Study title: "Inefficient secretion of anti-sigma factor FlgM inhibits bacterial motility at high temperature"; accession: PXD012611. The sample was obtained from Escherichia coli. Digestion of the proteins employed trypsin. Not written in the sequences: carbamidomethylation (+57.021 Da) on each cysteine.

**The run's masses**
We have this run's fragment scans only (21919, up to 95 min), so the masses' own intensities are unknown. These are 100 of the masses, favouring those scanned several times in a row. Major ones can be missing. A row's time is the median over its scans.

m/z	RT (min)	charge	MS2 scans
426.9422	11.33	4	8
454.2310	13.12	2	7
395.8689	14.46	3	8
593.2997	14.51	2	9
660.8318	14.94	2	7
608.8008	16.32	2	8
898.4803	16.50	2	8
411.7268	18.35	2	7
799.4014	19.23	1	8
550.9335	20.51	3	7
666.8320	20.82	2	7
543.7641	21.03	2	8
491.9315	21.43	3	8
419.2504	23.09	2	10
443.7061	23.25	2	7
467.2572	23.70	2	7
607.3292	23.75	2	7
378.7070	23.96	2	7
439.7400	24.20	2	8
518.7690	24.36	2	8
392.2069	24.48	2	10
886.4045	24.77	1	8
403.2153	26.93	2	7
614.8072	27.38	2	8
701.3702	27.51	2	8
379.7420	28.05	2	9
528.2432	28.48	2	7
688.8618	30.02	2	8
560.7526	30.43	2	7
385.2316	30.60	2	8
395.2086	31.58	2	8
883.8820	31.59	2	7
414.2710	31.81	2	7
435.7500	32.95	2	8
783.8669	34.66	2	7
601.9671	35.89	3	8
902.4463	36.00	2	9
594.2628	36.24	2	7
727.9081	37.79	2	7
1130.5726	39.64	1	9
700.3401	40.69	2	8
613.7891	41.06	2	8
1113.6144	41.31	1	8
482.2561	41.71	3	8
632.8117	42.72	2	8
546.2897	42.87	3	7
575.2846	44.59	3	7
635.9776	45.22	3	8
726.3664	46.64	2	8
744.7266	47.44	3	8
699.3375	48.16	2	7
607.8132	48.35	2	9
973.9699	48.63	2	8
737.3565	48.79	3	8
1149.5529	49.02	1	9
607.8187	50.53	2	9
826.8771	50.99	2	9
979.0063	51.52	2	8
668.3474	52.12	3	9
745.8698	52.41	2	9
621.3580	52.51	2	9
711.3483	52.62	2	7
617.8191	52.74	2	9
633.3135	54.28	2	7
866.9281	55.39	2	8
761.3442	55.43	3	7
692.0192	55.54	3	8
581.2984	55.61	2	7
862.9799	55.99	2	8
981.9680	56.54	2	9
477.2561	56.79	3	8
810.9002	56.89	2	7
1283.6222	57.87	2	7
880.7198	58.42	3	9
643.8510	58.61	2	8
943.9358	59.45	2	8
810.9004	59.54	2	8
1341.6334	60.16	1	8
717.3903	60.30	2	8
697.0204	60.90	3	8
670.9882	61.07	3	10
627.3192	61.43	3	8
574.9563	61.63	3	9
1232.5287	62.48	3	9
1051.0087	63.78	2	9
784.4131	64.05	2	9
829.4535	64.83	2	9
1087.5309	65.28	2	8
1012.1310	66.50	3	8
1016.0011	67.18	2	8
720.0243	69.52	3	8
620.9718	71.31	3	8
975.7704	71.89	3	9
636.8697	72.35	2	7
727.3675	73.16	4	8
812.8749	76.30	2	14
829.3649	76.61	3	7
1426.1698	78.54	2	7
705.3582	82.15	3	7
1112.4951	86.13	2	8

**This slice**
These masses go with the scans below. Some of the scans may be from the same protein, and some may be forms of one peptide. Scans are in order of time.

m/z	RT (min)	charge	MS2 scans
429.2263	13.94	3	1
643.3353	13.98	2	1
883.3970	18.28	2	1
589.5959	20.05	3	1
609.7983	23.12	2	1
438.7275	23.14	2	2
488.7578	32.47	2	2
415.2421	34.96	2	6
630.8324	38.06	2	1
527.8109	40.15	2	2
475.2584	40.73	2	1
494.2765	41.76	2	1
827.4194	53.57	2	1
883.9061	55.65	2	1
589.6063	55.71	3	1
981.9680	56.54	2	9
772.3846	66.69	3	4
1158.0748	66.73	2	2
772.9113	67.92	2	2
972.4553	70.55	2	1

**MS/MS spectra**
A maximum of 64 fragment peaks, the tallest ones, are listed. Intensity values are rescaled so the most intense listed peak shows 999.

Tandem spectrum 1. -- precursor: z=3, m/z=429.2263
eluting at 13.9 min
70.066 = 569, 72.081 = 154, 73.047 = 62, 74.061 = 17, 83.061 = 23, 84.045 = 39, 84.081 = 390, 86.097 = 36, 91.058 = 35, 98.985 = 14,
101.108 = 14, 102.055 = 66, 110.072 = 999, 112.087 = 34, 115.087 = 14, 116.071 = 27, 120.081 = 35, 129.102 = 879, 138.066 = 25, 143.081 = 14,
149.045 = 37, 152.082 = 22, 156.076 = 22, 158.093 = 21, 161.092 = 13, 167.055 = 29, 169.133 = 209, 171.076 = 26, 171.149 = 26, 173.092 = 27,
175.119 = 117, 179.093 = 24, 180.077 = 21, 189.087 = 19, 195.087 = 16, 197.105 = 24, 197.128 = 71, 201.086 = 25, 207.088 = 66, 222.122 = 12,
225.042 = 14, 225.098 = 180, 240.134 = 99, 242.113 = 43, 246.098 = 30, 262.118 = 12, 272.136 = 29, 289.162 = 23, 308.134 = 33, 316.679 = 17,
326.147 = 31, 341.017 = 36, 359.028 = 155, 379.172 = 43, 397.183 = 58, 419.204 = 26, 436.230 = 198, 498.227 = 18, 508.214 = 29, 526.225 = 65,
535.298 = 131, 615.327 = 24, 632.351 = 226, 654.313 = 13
Sequence: HSTAEKPVFNR [99%]
From: Glutamine--tRNA ligase (glnS, P00962)
Annotation: y1 = 175.119, y2 = 289.162, y3 = 436.230, y4 = 535.298, y5 = 632.351, y5++ = 316.679, b2 = 225.098, b3 = 326.147, b4 = 397.183, b5 = 526.225, y1-NH3 = 158.093, y2-NH3 = 272.136, y3-NH3 = 419.204, y5-NH3 = 615.327, b2-H2O = 207.088, b3-H2O = 308.134, b4-H2O = 379.172, b5-H2O = 508.214, a2 = 197.105, a5 = 498.227, int(ST-CO) = 161.092, int(PV-CO) = 169.133, int(ST-H2O) = 171.076, int(TA) = 173.092, int(ST) = 189.087, int(PV) = 197.128, int(AE) = 201.086, int(FN) = 262.118, P immonium = 70.066, V immonium = 72.081, T immonium = 74.061, E-H2O immonium = 84.045, K-NH3 immonium = 84.081, K immonium = 101.108, E immonium = 102.055, H immonium = 110.072, R-NH3 immonium = 112.087, F immonium = 120.081

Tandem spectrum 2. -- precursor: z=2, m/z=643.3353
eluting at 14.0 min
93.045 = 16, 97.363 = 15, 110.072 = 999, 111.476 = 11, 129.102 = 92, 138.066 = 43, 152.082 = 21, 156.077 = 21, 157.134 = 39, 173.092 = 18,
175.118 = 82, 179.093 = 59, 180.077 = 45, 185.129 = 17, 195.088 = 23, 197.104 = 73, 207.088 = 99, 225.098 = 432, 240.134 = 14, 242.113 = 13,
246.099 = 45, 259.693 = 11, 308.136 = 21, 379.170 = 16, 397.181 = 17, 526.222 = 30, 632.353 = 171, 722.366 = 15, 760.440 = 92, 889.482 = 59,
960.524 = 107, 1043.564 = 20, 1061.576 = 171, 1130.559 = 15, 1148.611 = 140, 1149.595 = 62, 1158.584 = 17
The same neutral mass as scan 1, in a different charge state and at about the same time. Shared peaks include that scan's b2, b4, b5, y1 and y5.
Sequence: HSTAEKPVFNR [99%]
From: Glutamine--tRNA ligase (glnS, P00962)
Annotation: y1 = 175.118, y5 = 632.353, y6 = 760.440, y7 = 889.482, y8 = 960.524, y9 = 1061.576, y10 = 1148.611, b2 = 225.098, b4 = 397.181, b5 = 526.222, y9-H2O = 1043.564, b2-H2O = 207.088, b3-H2O = 308.136, b4-H2O = 379.170, a2 = 197.104, int(TA) = 173.092, H immonium = 110.072

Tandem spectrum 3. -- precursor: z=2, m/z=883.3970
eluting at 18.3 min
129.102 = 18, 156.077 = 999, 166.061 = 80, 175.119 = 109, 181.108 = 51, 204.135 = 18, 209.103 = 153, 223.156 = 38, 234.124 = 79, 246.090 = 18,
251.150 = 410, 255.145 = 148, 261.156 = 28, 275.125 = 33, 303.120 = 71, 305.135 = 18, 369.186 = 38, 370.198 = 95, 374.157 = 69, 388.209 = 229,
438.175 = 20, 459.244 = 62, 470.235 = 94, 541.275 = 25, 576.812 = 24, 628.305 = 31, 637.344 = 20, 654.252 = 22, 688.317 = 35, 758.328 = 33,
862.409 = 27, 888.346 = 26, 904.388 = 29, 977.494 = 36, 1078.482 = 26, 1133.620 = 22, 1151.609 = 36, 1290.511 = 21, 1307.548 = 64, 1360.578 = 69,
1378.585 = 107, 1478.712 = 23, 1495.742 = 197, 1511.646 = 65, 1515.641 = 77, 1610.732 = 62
Sequence: LHHANDTDSFSATNVH [99%]
From: Mlc titration factor A (mtfA, Q8X8V8)
Annotation: y1 = 156.077, y2 = 255.145, y3 = 369.186, y4 = 470.235, y5 = 541.275, y6 = 628.305, y8 = 862.409, y10 = 1078.482, y12 = 1307.548, y13 = 1378.585, y14 = 1515.641, y14++ = 758.328, b2 = 251.150, b3 = 388.209, b4 = 459.244, b6 = 688.317, b8 = 904.388, b14 = 1511.646, b15 = 1610.732, y12-NH3 = 1290.511, y13-H2O = 1360.578, b3-H2O = 370.198, a2 = 223.156, int(HA-CO) = 181.108, int(HA) = 209.103, int(HH) = 275.125, int(HAND) = 438.175

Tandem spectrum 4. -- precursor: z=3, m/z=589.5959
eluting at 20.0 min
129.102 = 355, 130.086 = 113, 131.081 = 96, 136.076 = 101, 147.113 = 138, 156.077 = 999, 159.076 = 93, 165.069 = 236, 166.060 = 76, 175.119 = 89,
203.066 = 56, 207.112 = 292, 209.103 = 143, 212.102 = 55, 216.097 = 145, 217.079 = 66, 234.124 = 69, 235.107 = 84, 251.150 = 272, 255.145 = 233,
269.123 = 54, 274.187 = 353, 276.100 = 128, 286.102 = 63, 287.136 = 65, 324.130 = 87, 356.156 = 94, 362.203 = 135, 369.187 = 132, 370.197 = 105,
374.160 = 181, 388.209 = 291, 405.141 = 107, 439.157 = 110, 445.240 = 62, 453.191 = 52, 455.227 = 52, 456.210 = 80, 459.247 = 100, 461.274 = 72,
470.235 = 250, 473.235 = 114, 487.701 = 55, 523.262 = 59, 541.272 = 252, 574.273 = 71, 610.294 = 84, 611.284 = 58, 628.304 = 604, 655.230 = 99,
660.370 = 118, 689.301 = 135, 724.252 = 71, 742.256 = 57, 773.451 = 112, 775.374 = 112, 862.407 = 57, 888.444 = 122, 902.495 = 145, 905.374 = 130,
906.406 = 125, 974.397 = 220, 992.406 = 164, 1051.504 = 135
Relative to scan 3, this peptide measures about 0.99 Da heavier. Recurring here: that scan's b4, y1, y2, y3, y4, y5, y6 and y8. Moved by the same mass: scan 3's b6 to 689.301, b8 to 905.374.
Sequence: LHHAN(deam)DTDSFSATNVH [98%]
From: Mlc titration factor A (mtfA, Q8X8V8)
Annotation: y1 = 156.077, y2 = 255.145, y3 = 369.187, y4 = 470.235, y5 = 541.272, y6 = 628.304, y7 = 775.374, y8 = 862.407, b2 = 251.150, b3 = 388.209, b4 = 459.247, b5 = 574.273, b6 = 689.301, b8 = 905.374, b8++ = 453.191, b9 = 992.406, y5-H2O = 523.262, y6-H2O = 610.294, b3-H2O = 370.197, b9-H2O = 974.397, b9-H2O++ = 487.701, int(SA-CO) = 131.081, int(SA) = 159.076, int(DS) = 203.066, int(SF-CO) = 207.112, int(HA) = 209.103, int(TN) = 216.097, int(SF) = 235.107, int(ATN-H2O) = 269.123, int(ATN) = 287.136, int(HAN(deam)) = 324.130, int(HAN(deam)D) = 439.157

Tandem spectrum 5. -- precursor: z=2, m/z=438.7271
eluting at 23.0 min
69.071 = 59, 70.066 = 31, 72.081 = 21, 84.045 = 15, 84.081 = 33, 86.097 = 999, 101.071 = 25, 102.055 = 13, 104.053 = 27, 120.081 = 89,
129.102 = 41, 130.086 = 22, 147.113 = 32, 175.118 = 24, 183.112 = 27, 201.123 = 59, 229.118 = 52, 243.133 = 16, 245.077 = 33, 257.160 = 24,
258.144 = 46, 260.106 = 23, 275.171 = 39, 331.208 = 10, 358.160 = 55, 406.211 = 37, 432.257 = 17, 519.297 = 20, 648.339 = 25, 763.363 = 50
Sequence: IDELMQK [99%]
From: Der GTPase-activating protein YihI (yihI, Q8X8G9)
Annotation: y1 = 147.113, y2 = 275.171, y3 = 406.211, y4 = 519.297, y5 = 648.339, y6 = 763.363, b2 = 229.118, b3 = 358.160, y1-H2O = 129.102, y1-NH3 = 130.086, y2-H2O = 257.160, y2-NH3 = 258.144, a2 = 201.123, int(EL) = 243.133, int(DE) = 245.077, int(MQ) = 260.106, E-H2O immonium = 84.045, K-NH3 immonium = 84.081, L/I immonium = 86.097, Q immonium = 101.071, E immonium = 102.055, M immonium = 104.053

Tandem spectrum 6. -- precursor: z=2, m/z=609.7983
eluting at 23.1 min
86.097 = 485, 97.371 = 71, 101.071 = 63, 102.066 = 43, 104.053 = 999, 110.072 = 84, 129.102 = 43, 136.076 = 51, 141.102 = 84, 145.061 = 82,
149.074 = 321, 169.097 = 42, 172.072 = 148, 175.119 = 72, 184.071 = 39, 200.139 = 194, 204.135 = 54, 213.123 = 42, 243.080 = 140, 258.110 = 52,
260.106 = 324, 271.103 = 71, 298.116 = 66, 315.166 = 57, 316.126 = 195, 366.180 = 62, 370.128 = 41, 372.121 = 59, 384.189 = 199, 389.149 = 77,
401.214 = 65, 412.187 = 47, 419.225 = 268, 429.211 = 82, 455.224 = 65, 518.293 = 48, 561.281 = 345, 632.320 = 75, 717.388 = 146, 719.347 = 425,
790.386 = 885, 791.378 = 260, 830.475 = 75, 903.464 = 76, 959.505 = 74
Sequence: GSGNIASAPAMSR [99%]
From: Nicotinate-nucleotide--dimethylbenzimidazole phosphoribosyltransferase (cobT, Q8X8V0)
Annotation: y1 = 175.119, y5 = 561.281, y6 = 632.320, y7 = 719.347, y8 = 790.386, y9 = 903.464, b2 = 145.061, b4 = 316.126, b5 = 429.211, b3-H2O = 184.071, b4-H2O = 298.116, b5-NH3 = 412.187, a5 = 401.214, int(AP-CO) = 141.102, int(AP) = 169.097, int(GN) = 172.072, L/I immonium = 86.097, M immonium = 104.053

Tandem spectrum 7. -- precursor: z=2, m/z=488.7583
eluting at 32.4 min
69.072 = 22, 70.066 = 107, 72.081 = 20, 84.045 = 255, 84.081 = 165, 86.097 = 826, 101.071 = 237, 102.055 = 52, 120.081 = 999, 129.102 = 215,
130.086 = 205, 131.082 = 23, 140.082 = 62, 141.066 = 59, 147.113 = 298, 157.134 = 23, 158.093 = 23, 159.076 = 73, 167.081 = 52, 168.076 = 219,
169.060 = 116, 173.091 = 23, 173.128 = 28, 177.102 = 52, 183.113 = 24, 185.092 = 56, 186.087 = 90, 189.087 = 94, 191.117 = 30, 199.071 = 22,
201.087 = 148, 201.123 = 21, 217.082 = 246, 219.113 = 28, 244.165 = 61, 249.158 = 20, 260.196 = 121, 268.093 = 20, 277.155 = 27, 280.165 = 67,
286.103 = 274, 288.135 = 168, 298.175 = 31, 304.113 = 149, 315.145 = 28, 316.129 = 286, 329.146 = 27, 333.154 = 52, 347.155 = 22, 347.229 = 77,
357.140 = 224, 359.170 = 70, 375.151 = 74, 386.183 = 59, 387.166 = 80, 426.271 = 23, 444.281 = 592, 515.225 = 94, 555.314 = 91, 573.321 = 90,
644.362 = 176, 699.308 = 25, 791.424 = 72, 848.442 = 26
Sequence: QGFAEPSLK [99%]
From: Glutamine--tRNA ligase (glnS, P00962)
Annotation: y1 = 147.113, y2 = 260.196, y3 = 347.229, y4 = 444.281, y5 = 573.321, y6 = 644.362, y7 = 791.424, y8 = 848.442, b2 = 186.087, b3 = 333.154, y1-H2O = 129.102, y1-NH3 = 130.086, y4-H2O = 426.271, y5-H2O = 555.314, b2-H2O = 168.076, b2-NH3 = 169.060, b3-H2O = 315.145, b3-NH3 = 316.129, b4-H2O = 386.183, b4-NH3 = 387.166, b5-H2O = 515.225, b7-H2O = 699.308, a1 = 101.071, a2 = 158.093, int(PS-H2O) = 167.081, int(AE-CO) = 173.091, int(SL-CO) = 173.128, int(SL-H2O) = 183.113, int(PS) = 185.092, int(FA-CO) = 191.117, int(AE) = 201.087, int(SL) = 201.123, int(FA) = 219.113, int(PSL-H2O) = 280.165, int(PSL) = 298.175, P immonium = 70.066, E-H2O immonium = 84.045, K-NH3 immonium = 84.081, L/I immonium = 86.097, E immonium = 102.055, F immonium = 120.081

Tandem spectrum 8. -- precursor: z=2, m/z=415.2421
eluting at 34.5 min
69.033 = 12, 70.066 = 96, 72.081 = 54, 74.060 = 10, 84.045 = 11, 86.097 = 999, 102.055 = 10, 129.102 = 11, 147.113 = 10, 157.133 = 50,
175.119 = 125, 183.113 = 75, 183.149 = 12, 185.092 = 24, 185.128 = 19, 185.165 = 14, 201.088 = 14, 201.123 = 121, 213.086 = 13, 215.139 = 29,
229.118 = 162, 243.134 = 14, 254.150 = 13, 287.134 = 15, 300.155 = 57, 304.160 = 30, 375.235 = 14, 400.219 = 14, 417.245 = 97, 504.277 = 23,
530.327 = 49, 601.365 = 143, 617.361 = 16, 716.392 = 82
Sequence: LDALLER [99%]
From: Der GTPase-activating protein YihI (yihI, Q8X8G9)
Annotation: y1 = 175.119, y2 = 304.160, y3 = 417.245, y4 = 530.327, y5 = 601.365, y6 = 716.392, b2 = 229.118, b3 = 300.155, y2-NH3 = 287.134, y3-NH3 = 400.219, a2 = 201.123, int(AL-CO) = 157.133, int(AL) = 185.128, int(LE-CO) = 215.139, int(LE) = 243.134, E-H2O immonium = 84.045, L/I immonium = 86.097, E immonium = 102.055

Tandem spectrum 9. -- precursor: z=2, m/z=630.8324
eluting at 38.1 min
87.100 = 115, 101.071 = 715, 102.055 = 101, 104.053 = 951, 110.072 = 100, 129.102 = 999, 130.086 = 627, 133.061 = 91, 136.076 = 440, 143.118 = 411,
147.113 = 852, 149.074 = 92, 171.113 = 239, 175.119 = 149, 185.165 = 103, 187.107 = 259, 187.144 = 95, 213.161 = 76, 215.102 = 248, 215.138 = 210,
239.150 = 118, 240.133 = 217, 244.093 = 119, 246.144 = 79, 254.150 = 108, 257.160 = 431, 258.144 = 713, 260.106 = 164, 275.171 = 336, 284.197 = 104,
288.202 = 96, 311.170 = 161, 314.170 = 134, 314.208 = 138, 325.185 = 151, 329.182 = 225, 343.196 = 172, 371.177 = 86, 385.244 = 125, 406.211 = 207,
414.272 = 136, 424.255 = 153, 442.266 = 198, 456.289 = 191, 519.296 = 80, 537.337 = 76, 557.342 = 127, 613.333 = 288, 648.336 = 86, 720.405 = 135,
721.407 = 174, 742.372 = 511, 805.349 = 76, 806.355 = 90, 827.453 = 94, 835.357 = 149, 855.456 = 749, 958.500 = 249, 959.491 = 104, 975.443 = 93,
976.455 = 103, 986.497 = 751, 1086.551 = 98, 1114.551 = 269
Compared with scan 5, this peptide measures about 384.21 Da heavier. The peaks in common include scan 5's y1, y2, y3, y4 and y5. Moved by the same mass: that scan's b2 to 613.333 (b5 here), b3 to 742.372 (b6 here).
Sequence: LDRIDELMQK [99%]
From: Der GTPase-activating protein YihI (yihI, Q8X8G9)
Annotation: y1 = 147.113, y2 = 275.171, y3 = 406.211, y4 = 519.296, y5 = 648.336, b5 = 613.333, b6 = 742.372, b7 = 855.456, b8 = 986.497, b9 = 1114.551, y1-H2O = 129.102, y1-NH3 = 130.086, y2-H2O = 257.160, y2-NH3 = 258.144, a8 = 958.500, int(MQ) = 260.106, Q immonium = 101.071, E immonium = 102.055, M immonium = 104.053

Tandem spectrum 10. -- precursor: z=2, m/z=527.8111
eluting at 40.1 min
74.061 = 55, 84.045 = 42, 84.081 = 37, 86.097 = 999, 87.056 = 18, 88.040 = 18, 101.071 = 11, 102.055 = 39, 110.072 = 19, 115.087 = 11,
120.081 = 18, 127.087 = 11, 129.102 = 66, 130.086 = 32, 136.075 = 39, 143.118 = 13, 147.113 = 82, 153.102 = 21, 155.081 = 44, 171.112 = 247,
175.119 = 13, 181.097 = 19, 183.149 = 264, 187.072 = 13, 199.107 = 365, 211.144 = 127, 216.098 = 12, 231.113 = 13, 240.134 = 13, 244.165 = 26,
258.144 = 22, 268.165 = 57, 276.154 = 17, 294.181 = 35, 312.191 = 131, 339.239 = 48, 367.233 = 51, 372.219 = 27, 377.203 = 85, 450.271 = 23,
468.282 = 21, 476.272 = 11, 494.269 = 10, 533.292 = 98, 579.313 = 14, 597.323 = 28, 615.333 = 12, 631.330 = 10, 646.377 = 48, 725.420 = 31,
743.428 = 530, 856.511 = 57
Sequence: TPIPLGVTEK [99%]
From: Der GTPase-activating protein YihI (yihI, Q8X8G9)
Annotation: y1 = 147.113, y2 = 276.154, y3 = 377.203, y4 = 476.272, y5 = 533.292, y6 = 646.377, y7 = 743.428, y7++ = 372.219, y8 = 856.511, b2 = 199.107, b3 = 312.191, y1-H2O = 129.102, y1-NH3 = 130.086, y2-H2O = 258.144, y7-H2O = 725.420, y9-H2O++ = 468.282, b2-H2O = 181.097, b3-H2O = 294.181, a1 = 74.061, a2 = 171.112, int(PI-CO) = 183.149, int(PI) = 211.144, int(PLG) = 268.165, int(PLGV) = 367.233, int(PLGVTE) = 597.323, E-H2O immonium = 84.045, K-NH3 immonium = 84.081, L/I immonium = 86.097, E immonium = 102.055

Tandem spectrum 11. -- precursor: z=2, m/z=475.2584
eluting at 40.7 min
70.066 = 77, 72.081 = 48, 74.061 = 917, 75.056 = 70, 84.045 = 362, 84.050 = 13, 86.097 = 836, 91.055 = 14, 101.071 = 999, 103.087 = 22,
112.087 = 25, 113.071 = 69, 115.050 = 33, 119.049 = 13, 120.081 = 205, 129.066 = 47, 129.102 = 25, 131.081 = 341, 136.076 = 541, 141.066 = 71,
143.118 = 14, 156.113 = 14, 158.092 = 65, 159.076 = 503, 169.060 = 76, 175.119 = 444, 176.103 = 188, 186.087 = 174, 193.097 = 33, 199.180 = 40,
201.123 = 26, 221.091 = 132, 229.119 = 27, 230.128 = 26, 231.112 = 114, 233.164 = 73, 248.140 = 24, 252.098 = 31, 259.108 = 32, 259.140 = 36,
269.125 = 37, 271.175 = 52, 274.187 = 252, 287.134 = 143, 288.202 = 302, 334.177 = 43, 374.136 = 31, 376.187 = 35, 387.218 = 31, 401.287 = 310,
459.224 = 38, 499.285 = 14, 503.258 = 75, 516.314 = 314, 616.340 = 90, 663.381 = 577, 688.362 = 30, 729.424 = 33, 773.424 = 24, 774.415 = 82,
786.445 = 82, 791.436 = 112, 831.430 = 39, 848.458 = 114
Sequence: TGQFDIIR [99%]
From: L-lactate permease (lldP, P65254)
Annotation: y1 = 175.119, y2 = 288.202, y3 = 401.287, y4 = 516.314, y5 = 663.381, y6 = 791.436, y7 = 848.458, b2 = 159.076, b3 = 287.134, y1-NH3 = 158.092, y2-NH3 = 271.175, y4-NH3 = 499.285, y6-H2O = 773.424, y6-NH3 = 774.415, y6-H2O++ = 387.218, y7-NH3 = 831.430, b2-H2O = 141.066, b3-H2O = 269.125, a1 = 74.061, a2 = 131.081, a3 = 259.140, int(GQ) = 186.087, int(DI-CO) = 201.123, int(DI) = 229.119, int(FDI) = 376.187, Q-NH3 immonium = 84.045, L/I immonium = 86.097, Q immonium = 101.071, R-NH3 immonium = 112.087, F immonium = 120.081

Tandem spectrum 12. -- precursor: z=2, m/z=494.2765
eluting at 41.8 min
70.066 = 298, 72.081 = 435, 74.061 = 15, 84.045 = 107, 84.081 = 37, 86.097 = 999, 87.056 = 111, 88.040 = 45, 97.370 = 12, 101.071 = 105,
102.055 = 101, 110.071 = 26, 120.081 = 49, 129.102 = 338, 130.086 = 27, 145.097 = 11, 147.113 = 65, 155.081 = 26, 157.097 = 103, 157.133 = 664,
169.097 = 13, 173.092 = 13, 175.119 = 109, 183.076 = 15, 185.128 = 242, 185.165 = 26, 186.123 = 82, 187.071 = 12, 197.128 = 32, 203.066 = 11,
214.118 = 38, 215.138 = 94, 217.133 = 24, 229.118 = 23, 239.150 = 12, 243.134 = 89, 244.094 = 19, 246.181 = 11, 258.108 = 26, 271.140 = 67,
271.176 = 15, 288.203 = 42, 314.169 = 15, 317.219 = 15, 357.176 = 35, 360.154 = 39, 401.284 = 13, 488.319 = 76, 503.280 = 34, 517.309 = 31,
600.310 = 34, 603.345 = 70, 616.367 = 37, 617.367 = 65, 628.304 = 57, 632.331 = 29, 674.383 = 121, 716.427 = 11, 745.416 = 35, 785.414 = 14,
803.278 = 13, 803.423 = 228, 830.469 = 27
Sequence: ALEADSILR [99%]
From: Glycolate oxidase iron-sulfur subunit (glcF, P52074)
Annotation: y1 = 175.119, y2 = 288.203, y3 = 401.284, y4 = 488.319, y5 = 603.345, y6 = 674.383, y7 = 803.423, b2 = 185.128, b3 = 314.169, y2-NH3 = 271.176, y7-H2O = 785.414, a2 = 157.133, int(AD) = 187.071, int(DS) = 203.066, int(LE-CO) = 215.138, int(LE) = 243.134, E-H2O immonium = 84.045, L/I immonium = 86.097, D immonium = 88.040, E immonium = 102.055
Likely co-fragmented peptide: GVNVLADAVK/2 at m/z 493.29, with y1 = 147.113, b2 = 157.097, y2 = 246.181, b3 = 271.140, y3 = 317.219, y5 = 503.280, y6 = 616.367

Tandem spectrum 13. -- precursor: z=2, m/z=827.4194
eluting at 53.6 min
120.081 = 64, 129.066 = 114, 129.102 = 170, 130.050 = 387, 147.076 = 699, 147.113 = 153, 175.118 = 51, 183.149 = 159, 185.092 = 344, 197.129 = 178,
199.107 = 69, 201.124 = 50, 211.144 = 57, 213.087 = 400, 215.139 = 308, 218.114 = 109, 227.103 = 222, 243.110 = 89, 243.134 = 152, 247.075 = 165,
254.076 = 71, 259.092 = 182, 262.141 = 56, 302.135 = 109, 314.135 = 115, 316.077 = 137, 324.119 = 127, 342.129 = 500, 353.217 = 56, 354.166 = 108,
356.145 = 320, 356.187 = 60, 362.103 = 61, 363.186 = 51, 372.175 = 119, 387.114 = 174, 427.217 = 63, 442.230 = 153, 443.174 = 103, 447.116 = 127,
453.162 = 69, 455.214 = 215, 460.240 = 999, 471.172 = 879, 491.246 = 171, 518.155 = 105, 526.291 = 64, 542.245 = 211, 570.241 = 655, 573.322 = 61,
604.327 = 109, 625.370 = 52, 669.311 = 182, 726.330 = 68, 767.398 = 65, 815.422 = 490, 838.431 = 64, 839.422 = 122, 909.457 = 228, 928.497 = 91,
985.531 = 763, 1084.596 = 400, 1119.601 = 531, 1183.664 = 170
Sequence: DPEEVVGIGANLPTDK [99%]
From: Nicotinate-nucleotide--dimethylbenzimidazole phosphoribosyltransferase (cobT, Q8X8V0)
Annotation: y1 = 147.113, y2 = 262.141, y3 = 363.186, y4 = 460.240, y5 = 573.322, y8 = 815.422, y9 = 928.497, y10 = 985.531, y11 = 1084.596, y12 = 1183.664, b2 = 213.087, b3 = 342.129, b4 = 471.172, b5 = 570.241, b6 = 669.311, b7 = 726.330, b8 = 839.422, y1-H2O = 129.102, y4-H2O = 442.230, b3-H2O = 324.119, b4-H2O = 453.162, a2 = 185.092, a3 = 314.135, a4 = 443.174, a5 = 542.245, int(GA) = 129.066, int(LP-CO) = 183.149, int(PT) = 199.107, int(LP) = 211.144, int(PE) = 227.103, int(GAN) = 243.110, int(EE) = 259.092, int(PEE) = 356.145, int(LPTD) = 427.217, int(PEEV) = 455.214

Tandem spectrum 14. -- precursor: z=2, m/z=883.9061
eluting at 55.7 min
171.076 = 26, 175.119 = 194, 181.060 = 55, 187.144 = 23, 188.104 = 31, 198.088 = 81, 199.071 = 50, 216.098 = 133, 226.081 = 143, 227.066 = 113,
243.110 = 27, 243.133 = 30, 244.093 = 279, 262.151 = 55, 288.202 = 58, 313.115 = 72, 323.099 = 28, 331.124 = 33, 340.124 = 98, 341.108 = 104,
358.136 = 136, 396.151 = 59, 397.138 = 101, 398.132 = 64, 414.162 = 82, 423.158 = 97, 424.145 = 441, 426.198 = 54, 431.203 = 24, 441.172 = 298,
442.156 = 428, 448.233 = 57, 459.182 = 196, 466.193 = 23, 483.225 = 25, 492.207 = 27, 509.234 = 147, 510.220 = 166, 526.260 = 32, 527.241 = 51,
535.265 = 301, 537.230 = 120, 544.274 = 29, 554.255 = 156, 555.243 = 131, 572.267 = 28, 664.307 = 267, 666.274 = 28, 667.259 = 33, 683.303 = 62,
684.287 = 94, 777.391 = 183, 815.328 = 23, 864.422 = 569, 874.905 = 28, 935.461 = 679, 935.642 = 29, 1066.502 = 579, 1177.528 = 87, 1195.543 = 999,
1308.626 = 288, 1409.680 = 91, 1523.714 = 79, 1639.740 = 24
Sequence: QDNTIEMASLESCIR [99%]
From: Glutamine--tRNA ligase (glnS, P00962)
Annotation: y1 = 175.119, y2 = 288.202, y3 = 448.233, y4 = 535.265, y5 = 664.307, y6 = 777.391, y7 = 864.422, y8 = 935.461, y9 = 1066.502, y10 = 1195.543, y11 = 1308.626, y12 = 1409.680, y13 = 1523.714, b2 = 244.093, b3 = 358.136, b4 = 459.182, b5 = 572.267, y3-NH3 = 431.203, y10-H2O = 1177.528, b2-H2O = 226.081, b2-NH3 = 227.066, b3-H2O = 340.124, b3-NH3 = 341.108, b4-H2O = 441.172, b4-NH3 = 442.156, b5-H2O = 554.255, b5-NH3 = 555.243, b6-H2O = 683.303, b6-NH3 = 684.287, b7-NH3 = 815.328, a2 = 216.098, a5 = 544.274, parent-H2O++ = 874.905, int(IE) = 243.133, int(DNT-H2O) = 313.115, int(DNT) = 331.124

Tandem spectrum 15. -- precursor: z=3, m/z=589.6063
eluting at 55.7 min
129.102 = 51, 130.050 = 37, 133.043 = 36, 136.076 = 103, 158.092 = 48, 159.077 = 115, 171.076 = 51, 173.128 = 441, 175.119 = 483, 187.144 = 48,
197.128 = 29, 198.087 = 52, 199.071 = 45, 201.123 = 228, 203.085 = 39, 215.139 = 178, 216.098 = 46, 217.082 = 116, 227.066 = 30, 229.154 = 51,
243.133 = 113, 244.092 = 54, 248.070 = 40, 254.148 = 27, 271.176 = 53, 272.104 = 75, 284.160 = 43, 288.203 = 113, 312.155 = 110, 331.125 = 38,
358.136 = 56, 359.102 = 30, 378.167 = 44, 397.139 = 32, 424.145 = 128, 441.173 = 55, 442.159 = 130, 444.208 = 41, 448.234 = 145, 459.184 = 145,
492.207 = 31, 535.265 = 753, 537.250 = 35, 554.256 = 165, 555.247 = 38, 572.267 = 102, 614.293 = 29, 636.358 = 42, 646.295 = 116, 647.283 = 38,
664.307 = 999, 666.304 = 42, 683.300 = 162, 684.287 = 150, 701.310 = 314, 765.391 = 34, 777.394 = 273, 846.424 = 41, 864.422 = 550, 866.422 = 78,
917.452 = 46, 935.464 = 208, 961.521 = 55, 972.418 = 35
The same neutral mass as scan 14, in a different charge state and at about the same time. The peaks in common include that scan's y1, y2, y3, y4, y5, y6, y7 and y8.
Sequence: QDNTIEMASLESCIR [99%]
From: Glutamine--tRNA ligase (glnS, P00962)
Annotation: y1 = 175.119, y2 = 288.203, y3 = 448.234, y4 = 535.265, y5 = 664.307, y6 = 777.394, y7 = 864.422, y8 = 935.464, b2 = 244.092, b3 = 358.136, b4 = 459.184, b5 = 572.267, b6 = 701.310, y1-NH3 = 158.092, y2-NH3 = 271.176, y5-H2O = 646.295, y5-NH3 = 647.283, y7-H2O = 846.424, y8-H2O = 917.452, b2-NH3 = 227.066, b4-H2O = 441.173, b4-NH3 = 442.159, b5-H2O = 554.256, b5-NH3 = 555.247, b6-H2O = 683.300, b6-NH3 = 684.287, b9-H2O = 972.418, a2 = 216.098, int(AS) = 159.077, int(SL-CO) = 173.128, int(TI-CO) = 187.144, int(TI-H2O) = 197.128, int(ES-H2O) = 199.071, int(SL) = 201.123, int(MA) = 203.085, int(TI) = 215.139, int(ES) = 217.082, int(IE) = 243.133, int(SC) = 248.070, int(DNT) = 331.125, int(DNTI) = 444.208, C(cam) immonium = 133.043

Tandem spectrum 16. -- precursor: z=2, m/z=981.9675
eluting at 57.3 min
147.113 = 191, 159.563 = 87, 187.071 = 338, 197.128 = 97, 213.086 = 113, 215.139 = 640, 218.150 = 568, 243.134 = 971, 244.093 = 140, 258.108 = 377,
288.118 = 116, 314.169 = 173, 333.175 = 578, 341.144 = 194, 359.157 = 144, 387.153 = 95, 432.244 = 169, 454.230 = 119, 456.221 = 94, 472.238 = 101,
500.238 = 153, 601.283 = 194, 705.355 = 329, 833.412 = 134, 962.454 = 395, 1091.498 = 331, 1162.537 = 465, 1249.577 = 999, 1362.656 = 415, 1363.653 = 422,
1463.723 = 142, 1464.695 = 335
Sequence: LEAGETLSAEEQSWVDAK [99%]
From: Der GTPase-activating protein YihI (yihI, Q8X8G9)
Annotation: y1 = 147.113, y2 = 218.150, y3 = 333.175, y4 = 432.244, y6 = 705.355, y7 = 833.412, y8 = 962.454, y9 = 1091.498, y10 = 1162.537, y11 = 1249.577, y12 = 1362.656, b2 = 243.134, b3 = 314.169, b5 = 500.238, b6 = 601.283, a2 = 215.139, a5 = 472.238, int(GE) = 187.071, int(EQ) = 258.108, int(GET) = 288.118, int(AGET) = 359.157, int(EEQ) = 387.153, y12 isotope = 1363.653

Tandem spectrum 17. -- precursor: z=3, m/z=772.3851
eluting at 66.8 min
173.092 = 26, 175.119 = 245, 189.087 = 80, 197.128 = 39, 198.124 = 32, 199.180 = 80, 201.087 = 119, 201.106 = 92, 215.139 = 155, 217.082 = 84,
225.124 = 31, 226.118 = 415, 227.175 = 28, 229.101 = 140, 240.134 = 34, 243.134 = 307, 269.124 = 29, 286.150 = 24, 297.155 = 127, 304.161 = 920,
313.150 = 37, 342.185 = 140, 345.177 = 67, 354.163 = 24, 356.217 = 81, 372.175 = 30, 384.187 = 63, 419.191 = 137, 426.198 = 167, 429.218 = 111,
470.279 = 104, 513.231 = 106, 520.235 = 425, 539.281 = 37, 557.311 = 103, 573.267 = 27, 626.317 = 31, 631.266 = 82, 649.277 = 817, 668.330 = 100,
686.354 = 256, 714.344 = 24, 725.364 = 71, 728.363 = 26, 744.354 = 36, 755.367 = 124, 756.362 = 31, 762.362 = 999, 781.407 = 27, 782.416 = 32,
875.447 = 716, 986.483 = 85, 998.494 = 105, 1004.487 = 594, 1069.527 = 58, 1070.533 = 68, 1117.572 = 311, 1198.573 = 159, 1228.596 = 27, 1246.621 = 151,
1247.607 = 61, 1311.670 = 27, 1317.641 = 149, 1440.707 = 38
Sequence: SEKPMLSPQAELELLETDER [99%]
From: Der GTPase-activating protein YihI (yihI, Q8X8G9)
Annotation: y1 = 175.119, y2 = 304.161, y3 = 419.191, y4 = 520.235, y5 = 649.277, y6 = 762.362, y7 = 875.447, y8 = 1004.487, y9 = 1117.572, y10 = 1246.621, y11 = 1317.641, b2 = 217.082, b3 = 345.177, b3++ = 173.092, b5 = 573.267, b6 = 686.354, b9 = 998.494, b10 = 1069.527, b11 = 1198.573, b12 = 1311.670, b13 = 1440.707, y2-H2O = 286.150, y5-H2O = 631.266, y6-H2O = 744.354, y7-H2O++ = 429.218, y8-H2O = 986.483, y10-H2O = 1228.596, y12-H2O++ = 714.344, b7-H2O = 755.367, b7-NH3 = 756.362, a2 = 189.087, int(PQ-CO) = 198.124, int(LL-CO) = 199.180, int(AE) = 201.087, int(PM-CO) = 201.106, int(EL-CO) = 215.139, int(EL-H2O) = 225.124, int(PQ) = 226.118, int(LL) = 227.175, int(PM) = 229.101, int(EL) = 243.134, int(PQA) = 297.155, int(SPQ) = 313.150, int(PML) = 342.185, int(ELE-H2O) = 354.163, int(LEL) = 356.217, int(ELE) = 372.175, int(SPQA) = 384.187, int(PQAE) = 426.198, int(KPML) = 470.279, int(PQAEL) = 539.281, b10 isotope = 1070.533

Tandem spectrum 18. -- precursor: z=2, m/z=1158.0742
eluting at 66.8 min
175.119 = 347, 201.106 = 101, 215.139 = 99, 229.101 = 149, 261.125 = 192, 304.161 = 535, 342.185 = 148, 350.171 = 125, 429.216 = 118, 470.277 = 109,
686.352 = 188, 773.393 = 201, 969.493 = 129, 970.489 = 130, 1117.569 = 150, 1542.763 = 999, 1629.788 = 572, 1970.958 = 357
Same neutral mass as scan 17, at another charge and at about the same time. Recurring here: scan 17's b6, y1, y2 and y9.
Sequence: SEKPMLSPQAELELLETDER [90%]
From: Der GTPase-activating protein YihI (yihI, Q8X8G9)
Annotation: y1 = 175.119, y2 = 304.161, y9 = 1117.569, y13 = 1542.763, y14 = 1629.788, y17 = 1970.958, b6 = 686.352, b7 = 773.393, int(PM-CO) = 201.106, int(PM) = 229.101, int(PML) = 342.185, int(PMLS) = 429.216, int(KPML) = 470.277

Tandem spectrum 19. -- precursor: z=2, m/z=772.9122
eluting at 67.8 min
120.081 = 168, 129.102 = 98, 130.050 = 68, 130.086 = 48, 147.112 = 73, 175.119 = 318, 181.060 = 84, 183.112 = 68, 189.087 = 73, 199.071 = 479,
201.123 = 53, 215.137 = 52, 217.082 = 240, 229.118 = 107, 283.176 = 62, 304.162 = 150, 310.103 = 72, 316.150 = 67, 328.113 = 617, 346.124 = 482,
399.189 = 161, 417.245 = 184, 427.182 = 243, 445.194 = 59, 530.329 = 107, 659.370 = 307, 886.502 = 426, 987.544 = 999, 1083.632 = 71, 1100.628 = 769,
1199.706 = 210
Sequence: ESEVLTNLEILER [99%]
From: Uncharacterized oxidoreductase YhhX (yhhX, P46853)
Annotation: y1 = 175.119, y2 = 304.162, y3 = 417.245, y4 = 530.329, y5 = 659.370, y7 = 886.502, y8 = 987.544, y9 = 1100.628, y10 = 1199.706, b2 = 217.082, b3 = 346.124, b4 = 445.194, b2-H2O = 199.071, b3-H2O = 328.113, b4-H2O = 427.182, a2 = 189.087, int(EV-CO) = 201.123, int(LT) = 215.137, int(EV) = 229.118, int(SEV) = 316.150

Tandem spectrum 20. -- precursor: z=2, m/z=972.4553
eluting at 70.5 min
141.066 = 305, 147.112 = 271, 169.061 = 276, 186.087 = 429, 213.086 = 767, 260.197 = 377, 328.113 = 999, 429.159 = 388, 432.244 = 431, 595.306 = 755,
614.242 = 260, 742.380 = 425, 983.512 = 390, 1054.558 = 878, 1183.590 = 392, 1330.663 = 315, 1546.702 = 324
Sequence: ANPDDTFEAQLFYGDLK [99%]
From: Uncharacterized oxidoreductase YhhX (yhhX, P46853)
Annotation: y1 = 147.112, y2 = 260.197, y4 = 432.244, y5 = 595.306, y6 = 742.380, y8 = 983.512, y9 = 1054.558, y10 = 1183.590, y11 = 1330.663, b2 = 186.087, b6 = 614.242, b2-NH3 = 169.061, int(PD) = 213.086, int(PDD) = 328.113, int(PDDT) = 429.159

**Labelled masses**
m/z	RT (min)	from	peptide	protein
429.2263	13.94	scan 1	HSTAEKPVFNR	glnS
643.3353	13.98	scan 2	HSTAEKPVFNR	glnS
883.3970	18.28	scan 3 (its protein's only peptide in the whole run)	LHHANDTDSFSATNVH	mtfA (rests on one peptide)
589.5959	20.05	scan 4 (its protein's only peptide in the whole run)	LHHAN(deam)DTDSFSATNVH	mtfA (rests on one peptide)
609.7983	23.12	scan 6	GSGNIASAPAMSR	cobT
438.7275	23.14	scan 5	IDELMQK	yihI
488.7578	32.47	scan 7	QGFAEPSLK	glnS
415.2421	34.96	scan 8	LDALLER	yihI
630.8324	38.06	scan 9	LDRIDELMQK	yihI
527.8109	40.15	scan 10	TPIPLGVTEK	yihI
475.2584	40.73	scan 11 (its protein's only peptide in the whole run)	TGQFDIIR	lldP (rests on one peptide)
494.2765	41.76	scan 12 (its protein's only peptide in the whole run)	ALEADSILR	glcF (rests on one peptide)
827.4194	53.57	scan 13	DPEEVVGIGANLPTDK	cobT
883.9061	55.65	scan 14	QDNTIEMASLESCIR	glnS
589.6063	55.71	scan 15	QDNTIEMASLESCIR	glnS
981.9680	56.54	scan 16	LEAGETLSAEEQSWVDAK	yihI
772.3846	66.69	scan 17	SEKPMLSPQAELELLETDER	yihI
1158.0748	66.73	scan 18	SEKPMLSPQAELELLETDER	yihI
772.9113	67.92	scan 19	ESEVLTNLEILER	yhhX
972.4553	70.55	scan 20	ANPDDTFEAQLFYGDLK	yhhX

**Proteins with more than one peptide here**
- Scans 1, 2, 7, 14 and 15: 3 peptides of Glutamine--tRNA ligase (glnS, P00962). These scans cover residues 319-333, 501-509 and 531-541 of its 554 residues.
- Scans 5, 8, 9, 10, 16, 17 and 18: 6 peptides of Der GTPase-activating protein YihI (yihI, Q8X8G9). These scans cover residues 69-78 and 87-141 of its 168 residues.
- Scans 6 and 13: 2 peptides of Nicotinate-nucleotide--dimethylbenzimidazole phosphoribosyltransferase (cobT, Q8X8V0). These scans cover residues 134-146 and 195-210 of its 359 residues.
- Scans 19 and 20: 2 peptides of Uncharacterized oxidoreductase YhhX (yhhX, P46853). These scans cover residues 204-220 and 319-331 of its 345 residues.